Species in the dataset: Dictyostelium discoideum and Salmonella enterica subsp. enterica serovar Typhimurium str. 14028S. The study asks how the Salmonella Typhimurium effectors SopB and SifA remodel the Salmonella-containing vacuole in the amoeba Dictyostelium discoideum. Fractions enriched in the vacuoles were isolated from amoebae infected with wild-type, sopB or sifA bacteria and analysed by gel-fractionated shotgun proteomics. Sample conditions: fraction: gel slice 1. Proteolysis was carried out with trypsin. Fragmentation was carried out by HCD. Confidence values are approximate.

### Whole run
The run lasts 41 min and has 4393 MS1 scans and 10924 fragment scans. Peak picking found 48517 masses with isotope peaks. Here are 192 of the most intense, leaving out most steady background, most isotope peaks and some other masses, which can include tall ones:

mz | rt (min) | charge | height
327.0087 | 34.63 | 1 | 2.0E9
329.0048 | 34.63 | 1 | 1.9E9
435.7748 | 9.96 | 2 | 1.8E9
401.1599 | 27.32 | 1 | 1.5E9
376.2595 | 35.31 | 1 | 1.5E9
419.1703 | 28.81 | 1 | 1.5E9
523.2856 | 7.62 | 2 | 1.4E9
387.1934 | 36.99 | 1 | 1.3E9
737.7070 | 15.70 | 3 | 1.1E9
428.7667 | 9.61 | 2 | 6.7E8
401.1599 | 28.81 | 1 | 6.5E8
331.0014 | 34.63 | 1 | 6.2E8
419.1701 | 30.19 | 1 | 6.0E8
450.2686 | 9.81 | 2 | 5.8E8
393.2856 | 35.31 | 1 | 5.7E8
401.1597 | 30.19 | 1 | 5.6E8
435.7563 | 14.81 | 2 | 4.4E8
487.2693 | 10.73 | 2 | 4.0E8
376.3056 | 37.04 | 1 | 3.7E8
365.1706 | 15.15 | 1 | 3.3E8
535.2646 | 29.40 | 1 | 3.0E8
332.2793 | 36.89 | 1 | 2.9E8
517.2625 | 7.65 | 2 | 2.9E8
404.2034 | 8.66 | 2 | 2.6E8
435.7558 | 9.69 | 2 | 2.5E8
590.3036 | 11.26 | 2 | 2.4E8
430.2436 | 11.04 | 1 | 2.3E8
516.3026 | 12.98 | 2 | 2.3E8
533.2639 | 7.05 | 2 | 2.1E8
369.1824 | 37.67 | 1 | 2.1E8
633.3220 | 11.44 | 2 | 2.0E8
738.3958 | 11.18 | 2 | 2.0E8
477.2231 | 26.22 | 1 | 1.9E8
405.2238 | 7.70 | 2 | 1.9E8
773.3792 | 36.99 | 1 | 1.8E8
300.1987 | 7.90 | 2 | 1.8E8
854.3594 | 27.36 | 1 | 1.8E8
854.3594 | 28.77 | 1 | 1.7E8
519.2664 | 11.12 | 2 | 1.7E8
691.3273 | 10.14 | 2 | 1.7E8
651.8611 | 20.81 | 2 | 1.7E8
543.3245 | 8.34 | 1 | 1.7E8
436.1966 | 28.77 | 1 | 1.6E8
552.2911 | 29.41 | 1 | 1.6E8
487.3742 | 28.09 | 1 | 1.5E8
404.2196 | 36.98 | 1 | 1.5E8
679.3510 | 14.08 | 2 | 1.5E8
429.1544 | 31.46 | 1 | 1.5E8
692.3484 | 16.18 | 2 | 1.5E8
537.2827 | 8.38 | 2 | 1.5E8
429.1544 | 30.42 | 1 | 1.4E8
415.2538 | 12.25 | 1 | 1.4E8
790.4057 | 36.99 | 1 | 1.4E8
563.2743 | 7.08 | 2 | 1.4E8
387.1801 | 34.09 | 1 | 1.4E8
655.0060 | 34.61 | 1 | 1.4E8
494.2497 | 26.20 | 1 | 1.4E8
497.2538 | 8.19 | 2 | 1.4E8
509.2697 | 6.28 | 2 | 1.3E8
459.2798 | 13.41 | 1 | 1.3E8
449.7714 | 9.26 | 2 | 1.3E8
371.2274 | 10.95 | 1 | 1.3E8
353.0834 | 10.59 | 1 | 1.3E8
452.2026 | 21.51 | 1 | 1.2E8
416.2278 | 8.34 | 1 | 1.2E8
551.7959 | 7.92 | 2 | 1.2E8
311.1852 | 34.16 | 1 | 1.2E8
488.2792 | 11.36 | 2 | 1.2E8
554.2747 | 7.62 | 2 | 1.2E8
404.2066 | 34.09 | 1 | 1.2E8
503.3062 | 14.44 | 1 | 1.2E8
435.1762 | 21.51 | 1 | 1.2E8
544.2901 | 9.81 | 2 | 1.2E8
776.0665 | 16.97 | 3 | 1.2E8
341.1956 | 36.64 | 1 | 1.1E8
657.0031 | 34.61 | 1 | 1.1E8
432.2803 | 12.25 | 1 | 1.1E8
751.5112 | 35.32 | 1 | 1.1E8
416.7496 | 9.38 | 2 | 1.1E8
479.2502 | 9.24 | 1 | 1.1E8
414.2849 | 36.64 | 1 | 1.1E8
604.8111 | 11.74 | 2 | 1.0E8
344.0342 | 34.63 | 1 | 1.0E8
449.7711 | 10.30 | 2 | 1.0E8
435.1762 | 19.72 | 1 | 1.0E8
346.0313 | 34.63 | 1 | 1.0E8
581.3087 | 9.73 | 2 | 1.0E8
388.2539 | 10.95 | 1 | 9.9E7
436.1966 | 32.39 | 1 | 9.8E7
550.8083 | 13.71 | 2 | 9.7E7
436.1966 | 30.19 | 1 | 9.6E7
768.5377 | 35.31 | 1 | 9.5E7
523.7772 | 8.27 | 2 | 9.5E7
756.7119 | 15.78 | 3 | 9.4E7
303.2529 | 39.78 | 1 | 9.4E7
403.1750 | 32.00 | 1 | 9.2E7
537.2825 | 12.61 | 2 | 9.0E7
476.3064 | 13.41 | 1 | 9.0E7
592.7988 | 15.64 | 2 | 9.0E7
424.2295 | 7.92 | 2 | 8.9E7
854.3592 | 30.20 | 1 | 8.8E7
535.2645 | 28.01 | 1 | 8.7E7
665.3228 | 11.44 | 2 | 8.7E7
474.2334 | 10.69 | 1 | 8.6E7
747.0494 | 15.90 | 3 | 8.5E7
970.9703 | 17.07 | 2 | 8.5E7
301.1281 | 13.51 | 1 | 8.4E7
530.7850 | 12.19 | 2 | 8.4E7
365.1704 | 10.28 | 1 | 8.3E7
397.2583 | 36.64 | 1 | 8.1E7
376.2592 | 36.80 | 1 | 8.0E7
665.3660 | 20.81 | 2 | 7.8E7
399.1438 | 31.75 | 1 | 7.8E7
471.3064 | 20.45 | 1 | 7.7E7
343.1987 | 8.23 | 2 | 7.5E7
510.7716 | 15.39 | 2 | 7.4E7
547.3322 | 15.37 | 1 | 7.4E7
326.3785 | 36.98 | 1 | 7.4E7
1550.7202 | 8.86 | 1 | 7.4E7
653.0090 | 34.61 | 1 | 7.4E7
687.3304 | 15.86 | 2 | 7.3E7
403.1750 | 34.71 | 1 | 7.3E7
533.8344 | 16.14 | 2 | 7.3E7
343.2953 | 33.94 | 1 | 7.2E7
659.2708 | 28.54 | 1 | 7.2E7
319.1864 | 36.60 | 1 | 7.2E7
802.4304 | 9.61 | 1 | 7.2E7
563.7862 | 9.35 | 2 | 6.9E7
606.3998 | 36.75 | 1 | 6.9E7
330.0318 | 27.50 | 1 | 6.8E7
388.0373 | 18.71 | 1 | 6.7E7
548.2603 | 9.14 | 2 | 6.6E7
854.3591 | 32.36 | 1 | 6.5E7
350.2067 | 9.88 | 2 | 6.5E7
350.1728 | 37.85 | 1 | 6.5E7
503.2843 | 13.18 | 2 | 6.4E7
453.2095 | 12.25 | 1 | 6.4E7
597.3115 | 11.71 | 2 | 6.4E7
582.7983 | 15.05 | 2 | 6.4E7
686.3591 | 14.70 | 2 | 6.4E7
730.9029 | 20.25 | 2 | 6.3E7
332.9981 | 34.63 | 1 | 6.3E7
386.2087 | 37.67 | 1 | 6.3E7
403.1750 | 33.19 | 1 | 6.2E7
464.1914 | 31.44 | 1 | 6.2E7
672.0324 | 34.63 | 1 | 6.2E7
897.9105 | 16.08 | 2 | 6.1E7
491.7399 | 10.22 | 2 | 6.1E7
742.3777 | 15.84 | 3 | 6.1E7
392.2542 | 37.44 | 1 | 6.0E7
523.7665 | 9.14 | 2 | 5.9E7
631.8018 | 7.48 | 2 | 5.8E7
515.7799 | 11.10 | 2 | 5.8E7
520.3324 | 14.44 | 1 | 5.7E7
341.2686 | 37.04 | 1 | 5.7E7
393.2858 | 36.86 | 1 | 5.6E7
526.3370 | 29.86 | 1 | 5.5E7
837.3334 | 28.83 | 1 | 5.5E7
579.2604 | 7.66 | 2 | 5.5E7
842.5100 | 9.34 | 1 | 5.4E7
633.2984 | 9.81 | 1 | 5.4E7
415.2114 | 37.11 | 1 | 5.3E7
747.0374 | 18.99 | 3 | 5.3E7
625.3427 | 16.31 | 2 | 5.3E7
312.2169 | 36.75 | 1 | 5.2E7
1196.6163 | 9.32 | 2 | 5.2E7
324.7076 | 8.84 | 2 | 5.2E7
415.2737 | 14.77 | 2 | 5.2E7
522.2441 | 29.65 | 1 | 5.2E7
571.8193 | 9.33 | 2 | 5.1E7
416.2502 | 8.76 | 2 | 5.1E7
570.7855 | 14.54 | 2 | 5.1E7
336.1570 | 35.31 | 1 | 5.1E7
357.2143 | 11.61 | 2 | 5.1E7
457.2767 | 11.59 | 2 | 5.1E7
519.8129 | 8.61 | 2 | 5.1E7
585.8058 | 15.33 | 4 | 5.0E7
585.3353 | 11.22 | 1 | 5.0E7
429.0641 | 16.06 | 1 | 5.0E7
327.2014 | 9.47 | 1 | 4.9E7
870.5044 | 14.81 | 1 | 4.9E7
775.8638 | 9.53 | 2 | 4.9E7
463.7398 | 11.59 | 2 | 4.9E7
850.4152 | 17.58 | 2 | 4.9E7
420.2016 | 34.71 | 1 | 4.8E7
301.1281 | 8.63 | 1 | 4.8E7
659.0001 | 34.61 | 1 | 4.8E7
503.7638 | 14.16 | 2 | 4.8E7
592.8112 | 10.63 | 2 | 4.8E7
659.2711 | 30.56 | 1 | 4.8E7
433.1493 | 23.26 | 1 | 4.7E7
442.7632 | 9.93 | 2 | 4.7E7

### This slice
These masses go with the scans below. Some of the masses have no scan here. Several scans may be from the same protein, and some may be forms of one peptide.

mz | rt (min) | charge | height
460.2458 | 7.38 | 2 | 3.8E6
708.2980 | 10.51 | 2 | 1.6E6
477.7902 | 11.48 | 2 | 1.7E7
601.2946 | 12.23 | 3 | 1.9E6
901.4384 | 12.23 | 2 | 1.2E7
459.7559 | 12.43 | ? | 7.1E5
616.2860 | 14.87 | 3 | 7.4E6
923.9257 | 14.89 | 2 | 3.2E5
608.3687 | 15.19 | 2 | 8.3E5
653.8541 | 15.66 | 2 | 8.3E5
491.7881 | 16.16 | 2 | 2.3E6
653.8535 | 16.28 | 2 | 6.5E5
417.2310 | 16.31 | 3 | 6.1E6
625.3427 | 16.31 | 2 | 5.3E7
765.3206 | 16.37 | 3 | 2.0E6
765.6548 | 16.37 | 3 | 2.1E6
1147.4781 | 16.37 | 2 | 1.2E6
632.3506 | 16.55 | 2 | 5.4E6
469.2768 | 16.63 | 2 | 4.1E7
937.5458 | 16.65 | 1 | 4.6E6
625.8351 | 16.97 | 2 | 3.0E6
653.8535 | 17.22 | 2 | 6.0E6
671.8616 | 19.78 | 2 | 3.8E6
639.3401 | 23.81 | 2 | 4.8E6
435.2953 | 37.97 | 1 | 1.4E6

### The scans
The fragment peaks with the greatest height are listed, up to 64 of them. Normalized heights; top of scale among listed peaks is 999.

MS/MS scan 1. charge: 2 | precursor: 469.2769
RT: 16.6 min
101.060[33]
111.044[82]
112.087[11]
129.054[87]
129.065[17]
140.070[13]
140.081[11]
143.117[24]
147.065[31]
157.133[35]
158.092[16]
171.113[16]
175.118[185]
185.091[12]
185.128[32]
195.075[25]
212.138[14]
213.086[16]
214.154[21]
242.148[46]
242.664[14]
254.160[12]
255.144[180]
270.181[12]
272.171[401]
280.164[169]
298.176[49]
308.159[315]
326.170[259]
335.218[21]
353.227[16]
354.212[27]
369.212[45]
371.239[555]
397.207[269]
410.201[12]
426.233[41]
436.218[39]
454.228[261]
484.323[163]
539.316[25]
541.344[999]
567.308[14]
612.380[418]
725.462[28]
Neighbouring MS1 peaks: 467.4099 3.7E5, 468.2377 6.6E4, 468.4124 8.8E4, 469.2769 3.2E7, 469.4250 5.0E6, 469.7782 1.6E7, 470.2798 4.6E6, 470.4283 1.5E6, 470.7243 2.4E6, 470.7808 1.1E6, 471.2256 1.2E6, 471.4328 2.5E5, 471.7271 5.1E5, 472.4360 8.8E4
Ion assignments:
541.34: y5
371.24: y3
612.38: y6
272.17: y2
308.16: b3-H2O
397.21: b4
454.23: b5
326.17: b3
175.12: y1
255.14: y2-NH3
484.32: y4
298.18: a3
242.15: int. LAG
369.21: a4
426.23: a5
436.22: b5-H2O
157.13: int. LA-CO
185.13: int. LA
725.46: y7
354.21: y3-NH3
195.08: b2-H2O
539.32: a6
143.12: int. GI-CO
129.07: int. AG
353.23: y3-H2O
171.11: int. GI
213.09: b2
158.09: y1-NH3
567.31: b6
242.66: y4²⁺
254.16: y2-H2O
270.18: int. GIV
185.09: a2
112.09: imm R-NH3
Plausible peptides: {"(pyro)-QTLAGIVPR": "99%"}

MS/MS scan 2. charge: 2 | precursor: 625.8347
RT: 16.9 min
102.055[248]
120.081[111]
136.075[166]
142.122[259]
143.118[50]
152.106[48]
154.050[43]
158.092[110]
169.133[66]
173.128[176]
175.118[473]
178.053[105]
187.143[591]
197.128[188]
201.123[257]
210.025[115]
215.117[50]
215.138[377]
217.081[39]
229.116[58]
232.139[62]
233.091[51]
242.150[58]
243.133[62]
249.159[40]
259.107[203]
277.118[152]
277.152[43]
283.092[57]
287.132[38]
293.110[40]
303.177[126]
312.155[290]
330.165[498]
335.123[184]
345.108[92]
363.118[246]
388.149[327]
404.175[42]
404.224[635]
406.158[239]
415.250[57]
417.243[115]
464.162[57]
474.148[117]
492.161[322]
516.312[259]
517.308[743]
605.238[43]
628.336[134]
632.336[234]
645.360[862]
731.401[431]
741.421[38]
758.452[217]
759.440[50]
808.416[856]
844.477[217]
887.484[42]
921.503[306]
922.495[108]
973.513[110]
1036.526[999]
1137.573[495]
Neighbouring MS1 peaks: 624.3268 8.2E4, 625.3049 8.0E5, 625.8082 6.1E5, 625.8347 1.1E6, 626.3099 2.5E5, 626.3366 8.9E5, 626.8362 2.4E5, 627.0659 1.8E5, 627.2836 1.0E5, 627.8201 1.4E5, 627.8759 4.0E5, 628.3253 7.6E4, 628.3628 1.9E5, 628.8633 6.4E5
Ion assignments:
1036.53: y8
645.36: y5
808.42: y6
187.14: a2
330.17: b3
1137.57: y9
175.12: y1
215.14: b2
921.50: y7
312.16: b3-H2O
516.31: y4
201.12: int. DL-CO
102.06: imm E
197.13: b2-H2O
136.08: imm Y
417.24: y3
158.09: y1-NH3
243.13: int. LQ(deam)
229.12: int. DL
277.15: int. LY
249.16: int. LY-CO
293.11: int. YE
217.08: int. TD
287.13: y2-NH3
Plausible peptides: {"ITDLYEVLQ(deam)R": "80%"}

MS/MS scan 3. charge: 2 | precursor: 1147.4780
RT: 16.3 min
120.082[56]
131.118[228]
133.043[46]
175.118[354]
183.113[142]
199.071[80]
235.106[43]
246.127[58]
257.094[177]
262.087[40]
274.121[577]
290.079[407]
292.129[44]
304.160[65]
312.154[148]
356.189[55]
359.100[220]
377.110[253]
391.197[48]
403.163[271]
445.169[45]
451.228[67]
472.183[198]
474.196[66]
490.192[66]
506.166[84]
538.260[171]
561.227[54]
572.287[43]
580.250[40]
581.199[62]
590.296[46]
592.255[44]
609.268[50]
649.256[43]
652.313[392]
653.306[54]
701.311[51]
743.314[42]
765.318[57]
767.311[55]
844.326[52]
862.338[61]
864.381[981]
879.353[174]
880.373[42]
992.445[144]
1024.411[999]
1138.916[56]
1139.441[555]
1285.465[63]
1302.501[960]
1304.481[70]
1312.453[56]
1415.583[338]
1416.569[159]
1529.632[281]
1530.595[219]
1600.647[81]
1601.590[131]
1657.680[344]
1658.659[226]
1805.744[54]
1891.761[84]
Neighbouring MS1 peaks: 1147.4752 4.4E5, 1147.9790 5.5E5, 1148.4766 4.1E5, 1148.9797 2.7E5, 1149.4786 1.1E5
Ion assignments:
1024.41: y8
864.38: y7
1302.50: y10
274.12: b2
1139.44: y9
290.08: int. C(cam)E
175.12: y1
1657.68: y14
1415.58: y11
1529.63: y12
403.16: b3
377.11: int. C(cam)ES
359.10: int. C(cam)ES-H2O
472.18: b4-H2O
879.35: b8
538.26: y4
992.45: b9
1600.65: y13
451.23: y3
490.19: b4
304.16: y2
1285.47: y10-NH3
862.34: b8-NH3
246.13: a2
765.32: b7
120.08: imm F
356.19: int. GANI
561.23: int. PDNSF
391.20: int. NIY
133.04: imm C(cam)
292.13: int. SFG
235.11: int. SF
Plausible peptides: {"IC(cam)ESFGANIYDC(cam)PDNSFER": "99%"}

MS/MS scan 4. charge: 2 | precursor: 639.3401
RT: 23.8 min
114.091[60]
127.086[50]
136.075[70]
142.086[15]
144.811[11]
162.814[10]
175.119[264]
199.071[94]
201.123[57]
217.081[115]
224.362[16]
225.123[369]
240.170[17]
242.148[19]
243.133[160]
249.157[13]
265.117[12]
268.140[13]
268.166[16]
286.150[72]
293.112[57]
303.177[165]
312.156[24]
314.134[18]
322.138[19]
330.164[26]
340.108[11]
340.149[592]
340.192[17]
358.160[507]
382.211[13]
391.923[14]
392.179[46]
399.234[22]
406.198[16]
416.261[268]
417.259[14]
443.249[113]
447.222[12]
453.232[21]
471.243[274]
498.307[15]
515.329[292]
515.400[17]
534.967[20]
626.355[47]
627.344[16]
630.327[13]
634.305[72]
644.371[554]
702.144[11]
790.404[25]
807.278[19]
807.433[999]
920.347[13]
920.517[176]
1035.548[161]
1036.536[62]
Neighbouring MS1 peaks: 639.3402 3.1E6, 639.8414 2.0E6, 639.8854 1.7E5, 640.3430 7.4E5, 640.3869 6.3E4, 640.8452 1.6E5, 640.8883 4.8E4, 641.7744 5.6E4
Ion assignments:
807.43: y6
340.15: b3-H2O
644.37: y5
358.16: b3
225.12: b2-H2O
515.33: y4
471.24: b4
416.26: y3
175.12: y1
920.52: y7
303.18: y2
1035.55: y8
243.13: b2
217.08: int. TD
443.25: a4
199.07: int. TD-H2O
634.31: b5
286.15: y2-NH3
136.08: imm Y
114.09: a1
293.11: int. YE
626.36: y5-H2O
392.18: int. DLY
330.16: a3
790.40: y6-NH3
399.23: y3-NH3
453.23: b4-H2O
242.15: int. LQ
627.34: y5-NH3
406.20: int. LYE
142.09: b1
498.31: y4-NH3
630.33: precursor-H2O²⁺
265.12: int. YE-CO
Plausible peptides: {"(fo)-ITDLYEVLQR": "90%"}

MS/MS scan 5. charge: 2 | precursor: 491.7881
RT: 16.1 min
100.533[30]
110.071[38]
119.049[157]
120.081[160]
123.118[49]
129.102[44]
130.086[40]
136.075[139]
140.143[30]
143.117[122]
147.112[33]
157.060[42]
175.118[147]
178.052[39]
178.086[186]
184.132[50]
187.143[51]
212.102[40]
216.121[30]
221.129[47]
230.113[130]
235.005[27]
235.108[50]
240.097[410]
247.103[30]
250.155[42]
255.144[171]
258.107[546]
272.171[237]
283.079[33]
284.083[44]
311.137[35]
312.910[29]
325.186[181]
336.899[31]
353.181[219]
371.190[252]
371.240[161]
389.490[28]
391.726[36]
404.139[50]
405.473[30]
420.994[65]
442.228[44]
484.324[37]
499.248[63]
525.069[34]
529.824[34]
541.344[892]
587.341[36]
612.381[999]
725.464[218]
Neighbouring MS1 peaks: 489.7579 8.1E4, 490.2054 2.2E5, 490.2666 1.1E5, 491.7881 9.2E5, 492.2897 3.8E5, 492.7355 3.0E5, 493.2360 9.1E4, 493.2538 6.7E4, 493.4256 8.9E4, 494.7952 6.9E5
Compared with scan 1, this peptide measures about 45.02 Da heavier. Recurring here: scan 1's y1, y2, y3, y4, y5, y6 and y7. Moved by the same mass: that scan's b2 to 258.11, b3 to 371.19, b4 to 442.23, b5 to 499.25.
Ion assignments:
612.38: y6
541.34: y5
258.11: b2
240.10: b2-H2O
371.19: b3
272.17: y2
353.18: b3-H2O
725.46: y7
255.14: y2-NH3
371.24: y3
175.12: y1
230.11: a2
499.25: b5
442.23: b4
157.06: b1
484.32: y4
Plausible peptides: {"(fo)-QTLAGIVPR": "90%"}

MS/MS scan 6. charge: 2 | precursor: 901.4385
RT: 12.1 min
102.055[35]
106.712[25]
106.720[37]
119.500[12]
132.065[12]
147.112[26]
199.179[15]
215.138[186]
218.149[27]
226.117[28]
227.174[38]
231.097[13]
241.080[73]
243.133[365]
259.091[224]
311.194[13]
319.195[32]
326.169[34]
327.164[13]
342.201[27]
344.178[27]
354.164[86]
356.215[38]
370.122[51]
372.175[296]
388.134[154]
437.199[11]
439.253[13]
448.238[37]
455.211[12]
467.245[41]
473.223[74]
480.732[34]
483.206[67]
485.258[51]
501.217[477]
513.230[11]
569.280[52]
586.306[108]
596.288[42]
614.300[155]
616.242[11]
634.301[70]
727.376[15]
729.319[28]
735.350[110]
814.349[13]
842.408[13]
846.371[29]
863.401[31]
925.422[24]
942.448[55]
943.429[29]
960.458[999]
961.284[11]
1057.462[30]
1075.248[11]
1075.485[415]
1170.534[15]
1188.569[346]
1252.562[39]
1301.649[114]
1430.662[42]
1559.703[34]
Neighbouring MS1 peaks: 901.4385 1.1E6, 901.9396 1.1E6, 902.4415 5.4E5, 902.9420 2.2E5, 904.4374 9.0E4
Ion assignments:
960.46: y9
501.22: b4
1075.49: y10
243.13: b2
1188.57: y11
372.18: b3
259.09: int. EE
215.14: a2
614.30: b5
388.13: int. EEE
1301.65: y12
735.35: y7
586.31: a5
354.16: b3-H2O
473.22: a4
241.08: int. EE-H2O
634.30: y6
483.21: b4-H2O
942.45: y9-H2O
485.26: int. EEII
370.12: int. EEE-H2O
596.29: b5-H2O
227.17: int. II
356.22: int. EII
448.24: y4
102.06: imm E
480.73: y9²⁺
326.17: int. IDP
319.20: y3
863.40: y8
943.43: y9-NH3
226.12: int. PQ
344.18: a3
342.20: int. IID
218.15: y2
147.11: y1
199.18: int. II-CO
727.38: b6
327.16: int. PQT
231.10: int. ET
842.41: b7
439.25: int. IIDP
513.23: int. PQTGE
Plausible peptides: {"IEEEIIDPQTGEETAK": "99%"}

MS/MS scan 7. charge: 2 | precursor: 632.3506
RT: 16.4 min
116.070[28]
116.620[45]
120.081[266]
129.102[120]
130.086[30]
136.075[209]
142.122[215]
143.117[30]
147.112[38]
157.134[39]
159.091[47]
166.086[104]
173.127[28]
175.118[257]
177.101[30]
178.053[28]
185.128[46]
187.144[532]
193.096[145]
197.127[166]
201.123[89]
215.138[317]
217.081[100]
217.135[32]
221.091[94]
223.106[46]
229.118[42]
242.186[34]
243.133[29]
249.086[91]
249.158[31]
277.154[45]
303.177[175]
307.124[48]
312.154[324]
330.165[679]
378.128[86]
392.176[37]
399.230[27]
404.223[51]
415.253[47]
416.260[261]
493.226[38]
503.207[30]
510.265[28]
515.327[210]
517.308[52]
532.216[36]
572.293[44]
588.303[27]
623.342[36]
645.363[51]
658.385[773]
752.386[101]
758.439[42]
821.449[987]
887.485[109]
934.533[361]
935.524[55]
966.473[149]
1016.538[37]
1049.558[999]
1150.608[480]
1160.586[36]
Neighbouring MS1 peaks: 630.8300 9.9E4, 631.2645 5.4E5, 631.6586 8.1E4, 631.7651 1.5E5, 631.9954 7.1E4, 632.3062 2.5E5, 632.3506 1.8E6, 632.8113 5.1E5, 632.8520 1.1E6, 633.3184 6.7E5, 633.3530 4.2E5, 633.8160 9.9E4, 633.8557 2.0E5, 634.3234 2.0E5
Relative to scan 4, the neutral mass is about 13.98 Da lighter. Recurring here: that scan's y1, y2, y3 and y4.
Ion assignments:
1049.56: y8
821.45: y6
658.39: y5
330.17: b3
187.14: a2
1150.61: y9
934.53: y7
312.15: b3-H2O
215.14: b2
416.26: y3
175.12: y1
515.33: y4
136.08: imm Y
303.18: y2
197.13: b2-H2O
217.08: int. TD
201.12: int. DL-CO
277.15: int. LY
229.12: int. DL
493.23: int. TDLY
623.34: precursor-H2O²⁺
249.16: int. LY-CO
243.13: int. E(me)V
399.23: y3-NH3
588.30: b5-H2O
Plausible peptides: {"ITDLYE(me)VLQR": "90%"}

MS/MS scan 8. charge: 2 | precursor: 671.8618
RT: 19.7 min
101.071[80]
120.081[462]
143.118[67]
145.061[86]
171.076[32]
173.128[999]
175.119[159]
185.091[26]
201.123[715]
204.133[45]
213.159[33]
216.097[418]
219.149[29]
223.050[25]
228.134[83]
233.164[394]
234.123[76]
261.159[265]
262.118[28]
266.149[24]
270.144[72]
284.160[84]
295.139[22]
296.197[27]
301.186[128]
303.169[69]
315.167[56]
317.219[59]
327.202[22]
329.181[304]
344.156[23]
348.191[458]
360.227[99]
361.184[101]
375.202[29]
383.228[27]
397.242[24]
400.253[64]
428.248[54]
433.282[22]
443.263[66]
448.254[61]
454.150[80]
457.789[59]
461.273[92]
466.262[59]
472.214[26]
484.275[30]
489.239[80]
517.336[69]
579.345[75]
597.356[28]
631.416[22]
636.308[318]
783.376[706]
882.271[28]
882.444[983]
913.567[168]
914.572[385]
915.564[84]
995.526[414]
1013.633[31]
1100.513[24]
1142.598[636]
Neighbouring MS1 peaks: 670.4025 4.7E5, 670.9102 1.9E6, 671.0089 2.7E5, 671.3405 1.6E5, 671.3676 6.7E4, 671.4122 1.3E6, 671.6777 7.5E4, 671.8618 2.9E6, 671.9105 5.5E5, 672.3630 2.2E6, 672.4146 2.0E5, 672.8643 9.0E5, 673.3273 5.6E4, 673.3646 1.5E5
Ion assignments:
173.13: a2
882.44: y7
201.12: b2
783.38: y6
1142.60: y9
120.08: imm F
348.19: b3
995.53: y8
233.16: int. FI-CO
636.31: y5
261.16: int. FI
175.12: y1
361.18: y3
360.23: int. VFI
461.27: b4
489.24: y4
101.07: imm Q
443.26: b4-H2O
213.16: int. IV
472.21: y4-NH3
344.16: y3-NH3
433.28: a4
Plausible peptides: {"TVFIVFFQGER": "99%"}

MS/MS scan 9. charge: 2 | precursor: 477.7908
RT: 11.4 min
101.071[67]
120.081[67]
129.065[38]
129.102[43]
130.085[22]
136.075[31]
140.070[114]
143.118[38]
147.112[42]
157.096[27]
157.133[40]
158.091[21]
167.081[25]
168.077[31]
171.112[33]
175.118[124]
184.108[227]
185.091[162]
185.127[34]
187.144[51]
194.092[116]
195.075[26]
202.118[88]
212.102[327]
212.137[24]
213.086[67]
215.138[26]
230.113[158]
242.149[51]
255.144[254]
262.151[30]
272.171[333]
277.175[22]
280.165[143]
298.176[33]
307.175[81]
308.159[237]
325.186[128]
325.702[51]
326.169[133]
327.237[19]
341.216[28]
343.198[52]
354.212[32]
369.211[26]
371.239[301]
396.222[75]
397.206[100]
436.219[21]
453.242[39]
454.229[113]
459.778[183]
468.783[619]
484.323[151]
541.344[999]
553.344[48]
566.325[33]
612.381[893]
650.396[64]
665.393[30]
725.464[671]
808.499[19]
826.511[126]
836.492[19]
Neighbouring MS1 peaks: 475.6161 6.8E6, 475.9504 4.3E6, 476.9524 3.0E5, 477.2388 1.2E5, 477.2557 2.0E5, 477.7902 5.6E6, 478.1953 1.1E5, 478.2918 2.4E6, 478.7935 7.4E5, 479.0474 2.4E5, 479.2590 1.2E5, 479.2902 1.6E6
Compared with scan 1, the neutral mass is about 17.03 Da heavier. The peaks in common include scan 1's y1, y2, y3, y4, y5, y6 and y7. Moved by the same mass: scan 1's b2 to 230.11, b3 to 343.20.
Ion assignments:
541.34: y5
612.38: y6
725.46: y7
468.78: precursor-H2O²⁺
272.17: y2
212.10: b2-H2O
371.24: y3
255.14: y2-NH3
230.11: b2
484.32: y4
326.17: b3-NH3
325.19: b3-H2O
826.51: y8
175.12: y1
454.23: b5-NH3
397.21: b4-NH3
202.12: a2
396.22: b4-H2O
101.07: a1
213.09: b2-NH3
343.20: b3
242.15: int. LAG
187.14: int. TL-CO
157.13: int. LA-CO
453.24: b5-H2O
129.07: int. AG
143.12: int. GI-CO
185.13: int. LA
566.33: b6-H2O
171.11: int. GI
354.21: y3-NH3
665.39: b7-H2O
341.22: int. AGIV
215.14: int. TL
158.09: y1-NH3
808.50: y8-H2O
Plausible peptides: {"QTLAGIVPR": "99%"}

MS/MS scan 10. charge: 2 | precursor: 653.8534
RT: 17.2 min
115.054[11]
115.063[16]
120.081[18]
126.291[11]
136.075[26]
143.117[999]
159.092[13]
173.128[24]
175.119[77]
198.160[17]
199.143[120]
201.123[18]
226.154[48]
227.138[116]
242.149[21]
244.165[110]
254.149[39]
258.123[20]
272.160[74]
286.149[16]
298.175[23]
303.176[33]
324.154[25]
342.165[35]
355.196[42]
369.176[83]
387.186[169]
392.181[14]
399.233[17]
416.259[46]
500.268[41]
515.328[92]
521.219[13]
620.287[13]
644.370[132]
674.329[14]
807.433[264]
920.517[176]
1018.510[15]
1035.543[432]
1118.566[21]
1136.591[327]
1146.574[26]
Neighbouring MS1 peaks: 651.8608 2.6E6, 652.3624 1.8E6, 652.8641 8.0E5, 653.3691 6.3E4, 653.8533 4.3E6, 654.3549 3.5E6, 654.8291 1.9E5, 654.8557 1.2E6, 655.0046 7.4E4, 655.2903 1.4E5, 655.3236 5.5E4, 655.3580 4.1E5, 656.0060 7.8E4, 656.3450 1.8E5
Against scan 4, the neutral mass is about 29.03 Da heavier. Recurring here: scan 4's y1, y2, y3, y4, y5, y6, y7 and y8. Shifted by that mass: that scan's b2 to 272.16, b3 to 387.19, b4 to 500.27.
Ion assignments:
143.12: a1
1035.54: y8
1136.59: y9
807.43: y6
920.52: y7
387.19: b3
644.37: y5
244.17: a2
515.33: y4
369.18: b3-H2O
175.12: y1
272.16: b2
416.26: y3
500.27: b4
254.15: b2-H2O
303.18: y2
136.08: imm Y
242.15: int. LQ
399.23: y3-NH3
286.15: y2-NH3
1018.51: y8-NH3
392.18: int. DLY
521.22: int. DLYE
Plausible peptides: {"(cam)-ITDLYEVLQR": "80%"}

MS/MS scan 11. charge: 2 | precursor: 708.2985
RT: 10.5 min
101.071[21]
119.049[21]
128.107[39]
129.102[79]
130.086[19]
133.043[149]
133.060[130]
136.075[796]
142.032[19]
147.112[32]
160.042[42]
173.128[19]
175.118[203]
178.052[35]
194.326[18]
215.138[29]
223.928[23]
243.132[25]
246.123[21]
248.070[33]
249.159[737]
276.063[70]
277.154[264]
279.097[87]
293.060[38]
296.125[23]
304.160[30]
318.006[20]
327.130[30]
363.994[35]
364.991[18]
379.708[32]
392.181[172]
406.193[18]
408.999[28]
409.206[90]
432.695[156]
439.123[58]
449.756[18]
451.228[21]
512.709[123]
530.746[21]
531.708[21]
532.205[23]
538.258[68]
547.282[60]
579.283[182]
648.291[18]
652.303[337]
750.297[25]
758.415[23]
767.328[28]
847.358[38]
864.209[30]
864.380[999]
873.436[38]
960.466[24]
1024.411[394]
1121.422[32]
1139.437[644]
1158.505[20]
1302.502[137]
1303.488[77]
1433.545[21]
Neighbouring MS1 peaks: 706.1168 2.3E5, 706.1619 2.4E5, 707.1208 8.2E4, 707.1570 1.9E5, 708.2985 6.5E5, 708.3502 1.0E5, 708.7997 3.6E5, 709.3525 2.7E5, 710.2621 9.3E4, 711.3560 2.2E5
Relative to scan 3, this peptide measures about 878.36 Da lighter. The peaks in common include scan 3's y1, y2, y3, y4, y7, y8, y9 and y10.
Ion assignments:
864.38: y7
136.08: imm Y
249.16: a2
1139.44: y9
1024.41: y8
652.30: y5
277.15: b2
175.12: y1
392.18: b3
432.70: y7²⁺
133.04: imm C(cam)
1302.50: y10
512.71: y8²⁺
279.10: int. YD
276.06: int. DC(cam)
538.26: y4
847.36: y7-NH3
248.07: int. DC(cam)-CO
1121.42: y9-H2O
327.13: int. PDN
304.16: y2
767.33: y6
750.30: y6-NH3
451.23: y3
Plausible peptides: {"IYDC(cam)PDNSFER": "99%"}

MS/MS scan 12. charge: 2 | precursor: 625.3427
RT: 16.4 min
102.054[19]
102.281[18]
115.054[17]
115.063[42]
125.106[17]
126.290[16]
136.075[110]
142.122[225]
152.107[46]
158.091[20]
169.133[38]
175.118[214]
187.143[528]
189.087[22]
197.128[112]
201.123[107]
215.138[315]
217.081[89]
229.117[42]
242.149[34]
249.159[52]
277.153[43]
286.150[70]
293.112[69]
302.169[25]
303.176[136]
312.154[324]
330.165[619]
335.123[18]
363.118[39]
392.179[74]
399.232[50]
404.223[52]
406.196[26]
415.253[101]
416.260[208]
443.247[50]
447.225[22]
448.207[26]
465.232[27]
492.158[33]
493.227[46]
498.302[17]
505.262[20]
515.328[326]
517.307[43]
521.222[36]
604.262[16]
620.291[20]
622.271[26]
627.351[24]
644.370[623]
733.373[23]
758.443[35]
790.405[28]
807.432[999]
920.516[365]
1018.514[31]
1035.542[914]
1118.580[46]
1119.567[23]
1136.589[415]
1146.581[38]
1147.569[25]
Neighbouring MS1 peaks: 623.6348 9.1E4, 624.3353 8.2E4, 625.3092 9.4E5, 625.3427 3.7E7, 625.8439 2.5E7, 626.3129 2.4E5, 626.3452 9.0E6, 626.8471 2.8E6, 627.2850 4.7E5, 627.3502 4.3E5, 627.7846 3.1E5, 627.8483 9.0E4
Against scan 7, the neutral mass is about 14.02 Da lighter. Shared peaks include scan 7's b2, b3, y1, y2, y3 and y4. Shifted by that mass: that scan's y5 to 644.37, y6 to 807.43, y7 to 920.52, y8 to 1035.54, y9 to 1136.59.
Ion assignments:
807.43: y6
1035.54: y8
644.37: y5
330.17: b3
187.14: a2
1136.59: y9
920.52: y7
515.33: y4
312.15: b3-H2O
215.14: b2
175.12: y1
416.26: y3
303.18: y2
197.13: b2-H2O
136.08: imm Y
201.12: int. DL-CO
415.25: a4
217.08: int. TD
392.18: int. DLY
286.15: y2-NH3
293.11: int. YE
249.16: int. LY-CO
404.22: y6²⁺
399.23: y3-NH3
443.25: b4
1118.58: y9-H2O
493.23: int. TDLY
277.15: int. LY
229.12: int. DL
521.22: int. DLYE
242.15: int. LQ
1018.51: y8-NH3
790.41: y6-NH3
406.20: int. LYE
302.17: a3
1119.57: y9-NH3
189.09: int. TD-CO
505.26: int. LYEV
158.09: y1-NH3
102.05: imm E
498.30: y4-NH3
Plausible peptides: {"ITDLYEVLQR": "99%"}

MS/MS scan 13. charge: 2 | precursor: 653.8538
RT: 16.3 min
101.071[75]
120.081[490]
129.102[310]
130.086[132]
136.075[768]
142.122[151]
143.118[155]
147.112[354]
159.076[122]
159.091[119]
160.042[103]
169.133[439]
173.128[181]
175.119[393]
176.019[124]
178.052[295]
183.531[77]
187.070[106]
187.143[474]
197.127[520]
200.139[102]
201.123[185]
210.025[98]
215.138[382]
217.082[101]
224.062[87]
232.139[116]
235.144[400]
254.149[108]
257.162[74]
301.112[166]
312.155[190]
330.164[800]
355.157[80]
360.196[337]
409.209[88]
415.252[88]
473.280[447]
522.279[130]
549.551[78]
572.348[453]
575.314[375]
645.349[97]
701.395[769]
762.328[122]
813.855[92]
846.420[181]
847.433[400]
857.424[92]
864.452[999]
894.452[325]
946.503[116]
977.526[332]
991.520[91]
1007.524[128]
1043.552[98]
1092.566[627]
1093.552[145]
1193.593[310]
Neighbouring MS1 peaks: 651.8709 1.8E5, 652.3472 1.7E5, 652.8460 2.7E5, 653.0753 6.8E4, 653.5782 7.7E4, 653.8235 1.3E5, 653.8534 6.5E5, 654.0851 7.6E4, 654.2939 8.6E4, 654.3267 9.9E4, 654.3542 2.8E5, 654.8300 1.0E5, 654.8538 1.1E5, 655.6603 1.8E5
Ion assignments: none made
Plausible peptides: unassigned

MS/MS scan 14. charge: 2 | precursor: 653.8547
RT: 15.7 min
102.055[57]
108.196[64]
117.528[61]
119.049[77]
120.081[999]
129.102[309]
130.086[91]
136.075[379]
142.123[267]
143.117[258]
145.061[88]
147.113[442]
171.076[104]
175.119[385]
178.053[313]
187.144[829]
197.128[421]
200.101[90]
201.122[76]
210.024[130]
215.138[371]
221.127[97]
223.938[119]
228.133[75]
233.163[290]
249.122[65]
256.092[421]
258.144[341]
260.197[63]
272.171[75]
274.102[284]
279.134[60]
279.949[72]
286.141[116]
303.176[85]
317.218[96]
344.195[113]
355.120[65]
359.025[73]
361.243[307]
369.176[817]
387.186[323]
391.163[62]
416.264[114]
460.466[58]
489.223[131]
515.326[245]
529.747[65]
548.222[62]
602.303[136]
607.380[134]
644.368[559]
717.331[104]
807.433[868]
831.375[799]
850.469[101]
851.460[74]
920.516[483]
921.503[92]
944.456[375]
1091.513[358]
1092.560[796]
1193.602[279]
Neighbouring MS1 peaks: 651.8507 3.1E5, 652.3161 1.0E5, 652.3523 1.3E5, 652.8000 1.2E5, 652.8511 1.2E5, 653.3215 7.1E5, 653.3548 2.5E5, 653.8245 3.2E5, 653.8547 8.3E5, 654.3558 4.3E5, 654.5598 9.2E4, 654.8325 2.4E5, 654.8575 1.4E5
Compared with scan 12, this peptide measures about 57.02 Da heavier. The peaks in common include that scan's b2, y1, y2, y3, y4, y5, y6 and y7. Moved by the same mass: that scan's b3 to 387.19, y8 to 1092.56, y9 to 1193.60.
Ion assignments:
807.43: y6
187.14: a2
369.18: b3-H2O
1092.56: y8
644.37: y5
920.52: y7
197.13: b2-H2O
256.09: int. TD(cam)-H2O
175.12: y1
136.08: imm Y
215.14: b2
258.14: int. D(cam)L-CO
387.19: b3
274.10: int. TD(cam)
1193.60: y9
515.33: y4
286.14: int. D(cam)L
416.26: y3
303.18: y2
102.06: imm E
Plausible peptides: {"ITD(cam)LYEVLQR": "90%"}

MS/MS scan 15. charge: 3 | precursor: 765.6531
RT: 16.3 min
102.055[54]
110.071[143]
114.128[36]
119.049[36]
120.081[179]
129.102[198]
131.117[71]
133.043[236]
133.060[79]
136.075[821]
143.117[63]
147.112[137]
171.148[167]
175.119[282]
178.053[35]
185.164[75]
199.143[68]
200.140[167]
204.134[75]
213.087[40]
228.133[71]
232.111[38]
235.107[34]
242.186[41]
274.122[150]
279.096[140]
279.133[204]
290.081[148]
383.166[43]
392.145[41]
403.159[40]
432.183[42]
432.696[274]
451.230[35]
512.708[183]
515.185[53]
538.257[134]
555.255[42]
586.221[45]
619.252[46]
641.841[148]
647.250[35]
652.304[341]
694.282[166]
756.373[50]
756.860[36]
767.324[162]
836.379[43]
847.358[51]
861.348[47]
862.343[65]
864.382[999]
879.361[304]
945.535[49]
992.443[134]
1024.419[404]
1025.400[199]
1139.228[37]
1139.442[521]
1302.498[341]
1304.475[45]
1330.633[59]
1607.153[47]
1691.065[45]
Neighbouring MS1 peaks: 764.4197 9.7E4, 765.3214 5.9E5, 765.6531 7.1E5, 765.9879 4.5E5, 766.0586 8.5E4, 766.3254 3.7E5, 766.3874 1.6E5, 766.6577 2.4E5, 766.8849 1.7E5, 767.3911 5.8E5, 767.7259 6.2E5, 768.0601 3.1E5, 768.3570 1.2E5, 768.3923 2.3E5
Ion assignments:
864.38: y7
136.08: imm Y
1139.44: y9
1024.42: y8
652.30: y5
1302.50: y10
879.36: b8
175.12: y1
432.70: y7²⁺
133.04: imm C(cam)
512.71: y8²⁺
120.08: imm F
200.14: int. NI-CO
694.28: b6
767.32: y6
274.12: b2
290.08: int. C(cam)E
279.10: int. YD
992.44: b9
538.26: y4
228.13: int. NI
862.34: b8-NH3
102.06: imm E
847.36: y7-NH3
861.35: b8-H2O
619.25: b5-H2O
403.16: b3
213.09: int. PD
451.23: y3
235.11: int. SF
Plausible peptides: {"IC(cam)ESFGANIYDC(cam)PDNSFER at M+1": "99%"}

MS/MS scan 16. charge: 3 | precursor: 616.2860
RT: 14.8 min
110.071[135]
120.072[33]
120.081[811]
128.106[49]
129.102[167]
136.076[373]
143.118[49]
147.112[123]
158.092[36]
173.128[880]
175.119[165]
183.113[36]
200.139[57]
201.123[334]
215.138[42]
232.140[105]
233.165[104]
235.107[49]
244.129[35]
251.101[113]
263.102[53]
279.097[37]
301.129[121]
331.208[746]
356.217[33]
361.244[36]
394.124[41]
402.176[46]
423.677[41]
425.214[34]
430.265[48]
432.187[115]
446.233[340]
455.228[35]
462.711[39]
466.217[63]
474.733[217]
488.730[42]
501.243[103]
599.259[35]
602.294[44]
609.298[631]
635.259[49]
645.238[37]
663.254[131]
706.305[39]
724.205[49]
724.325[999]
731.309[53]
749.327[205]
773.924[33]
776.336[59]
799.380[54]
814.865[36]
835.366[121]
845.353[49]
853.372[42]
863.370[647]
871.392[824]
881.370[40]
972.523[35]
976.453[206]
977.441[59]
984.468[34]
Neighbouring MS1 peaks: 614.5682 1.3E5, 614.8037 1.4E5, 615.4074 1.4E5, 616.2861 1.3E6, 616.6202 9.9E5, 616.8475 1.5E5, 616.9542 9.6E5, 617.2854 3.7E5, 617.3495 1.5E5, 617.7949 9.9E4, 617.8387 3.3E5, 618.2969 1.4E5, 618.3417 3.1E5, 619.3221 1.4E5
Ion assignments:
724.33: y6
173.13: a2
871.39: y7
120.08: imm F
331.21: y3
863.37: b7
609.30: y5
136.08: imm Y
446.23: y4
201.12: b2
976.45: b8
749.33: b6
175.12: y1
110.07: imm H
301.13: int. YH
432.19: b7²⁺
251.10: int. DY-CO
232.14: y2
501.24: b4
263.10: int. FD
845.35: b7-H2O
235.11: int. FD-CO
402.18: int. YHT
602.29: b5
488.73: b8²⁺
423.68: b7-NH3²⁺
394.12: int. DYD
279.10: int. DY
158.09: y1-NH3
814.87: y13-H2O²⁺
183.11: b2-H2O
984.47: y8
Plausible peptides: {"SIYHTM(ox)NLFDYDVGR": "99%"}

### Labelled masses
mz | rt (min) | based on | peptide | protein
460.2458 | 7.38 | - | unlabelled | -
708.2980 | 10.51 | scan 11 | IYDC(cam)PDNSFER | vatM
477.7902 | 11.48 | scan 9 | QTLAGIVPR | vatM
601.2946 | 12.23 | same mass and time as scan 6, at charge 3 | IEEEIIDPQTGEETAK | vatM
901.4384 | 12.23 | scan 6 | IEEEIIDPQTGEETAK | vatM
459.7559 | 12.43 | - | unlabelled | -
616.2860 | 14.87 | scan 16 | SIYHTM(ox)NLFDYDVGR | vatM
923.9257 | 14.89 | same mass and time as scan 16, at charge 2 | SIYHTM(ox)NLFDYDVGR | vatM
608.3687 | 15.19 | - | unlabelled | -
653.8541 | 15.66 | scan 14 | ITD(cam)LYEVLQR | vatM
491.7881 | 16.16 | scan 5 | (fo)-QTLAGIVPR | vatM
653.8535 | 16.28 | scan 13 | unlabelled | -
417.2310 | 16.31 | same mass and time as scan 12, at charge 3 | ITDLYEVLQR | vatM
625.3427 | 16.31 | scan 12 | ITDLYEVLQR | vatM
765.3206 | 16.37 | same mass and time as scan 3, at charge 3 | IC(cam)ESFGANIYDC(cam)PDNSFER | vatM
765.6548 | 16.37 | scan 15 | IC(cam)ESFGANIYDC(cam)PDNSFER at M+1 | vatM
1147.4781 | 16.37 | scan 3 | IC(cam)ESFGANIYDC(cam)PDNSFER | vatM
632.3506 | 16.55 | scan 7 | ITDLYE(me)VLQR | vatM
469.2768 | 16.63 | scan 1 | (pyro)-QTLAGIVPR | vatM
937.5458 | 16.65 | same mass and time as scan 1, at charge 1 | (pyro)-QTLAGIVPR | vatM
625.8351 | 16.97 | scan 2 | ITDLYEVLQ(deam)R (uncertain) | vatM, if the peptide is right
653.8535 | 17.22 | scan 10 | (cam)-ITDLYEVLQR (uncertain) | vatM, if the peptide is right
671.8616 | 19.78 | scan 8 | TVFIVFFQGER | vatM
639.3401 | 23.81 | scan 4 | (fo)-ITDLYEVLQR | vatM
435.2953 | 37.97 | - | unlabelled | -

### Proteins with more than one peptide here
- Scans 1, 3, 4, 5, 6, 7, 8, 9, 11, 12, 14, 15 and 16: 7 peptides of Vacuolar proton translocating ATPase 100 kDa subunit (vatM, Q54E04). These scans cover residues 216-242, 250-268, 279-288, 295-303 and 316-330 of its 815 residues. Scans 2 and 10 may belong here too.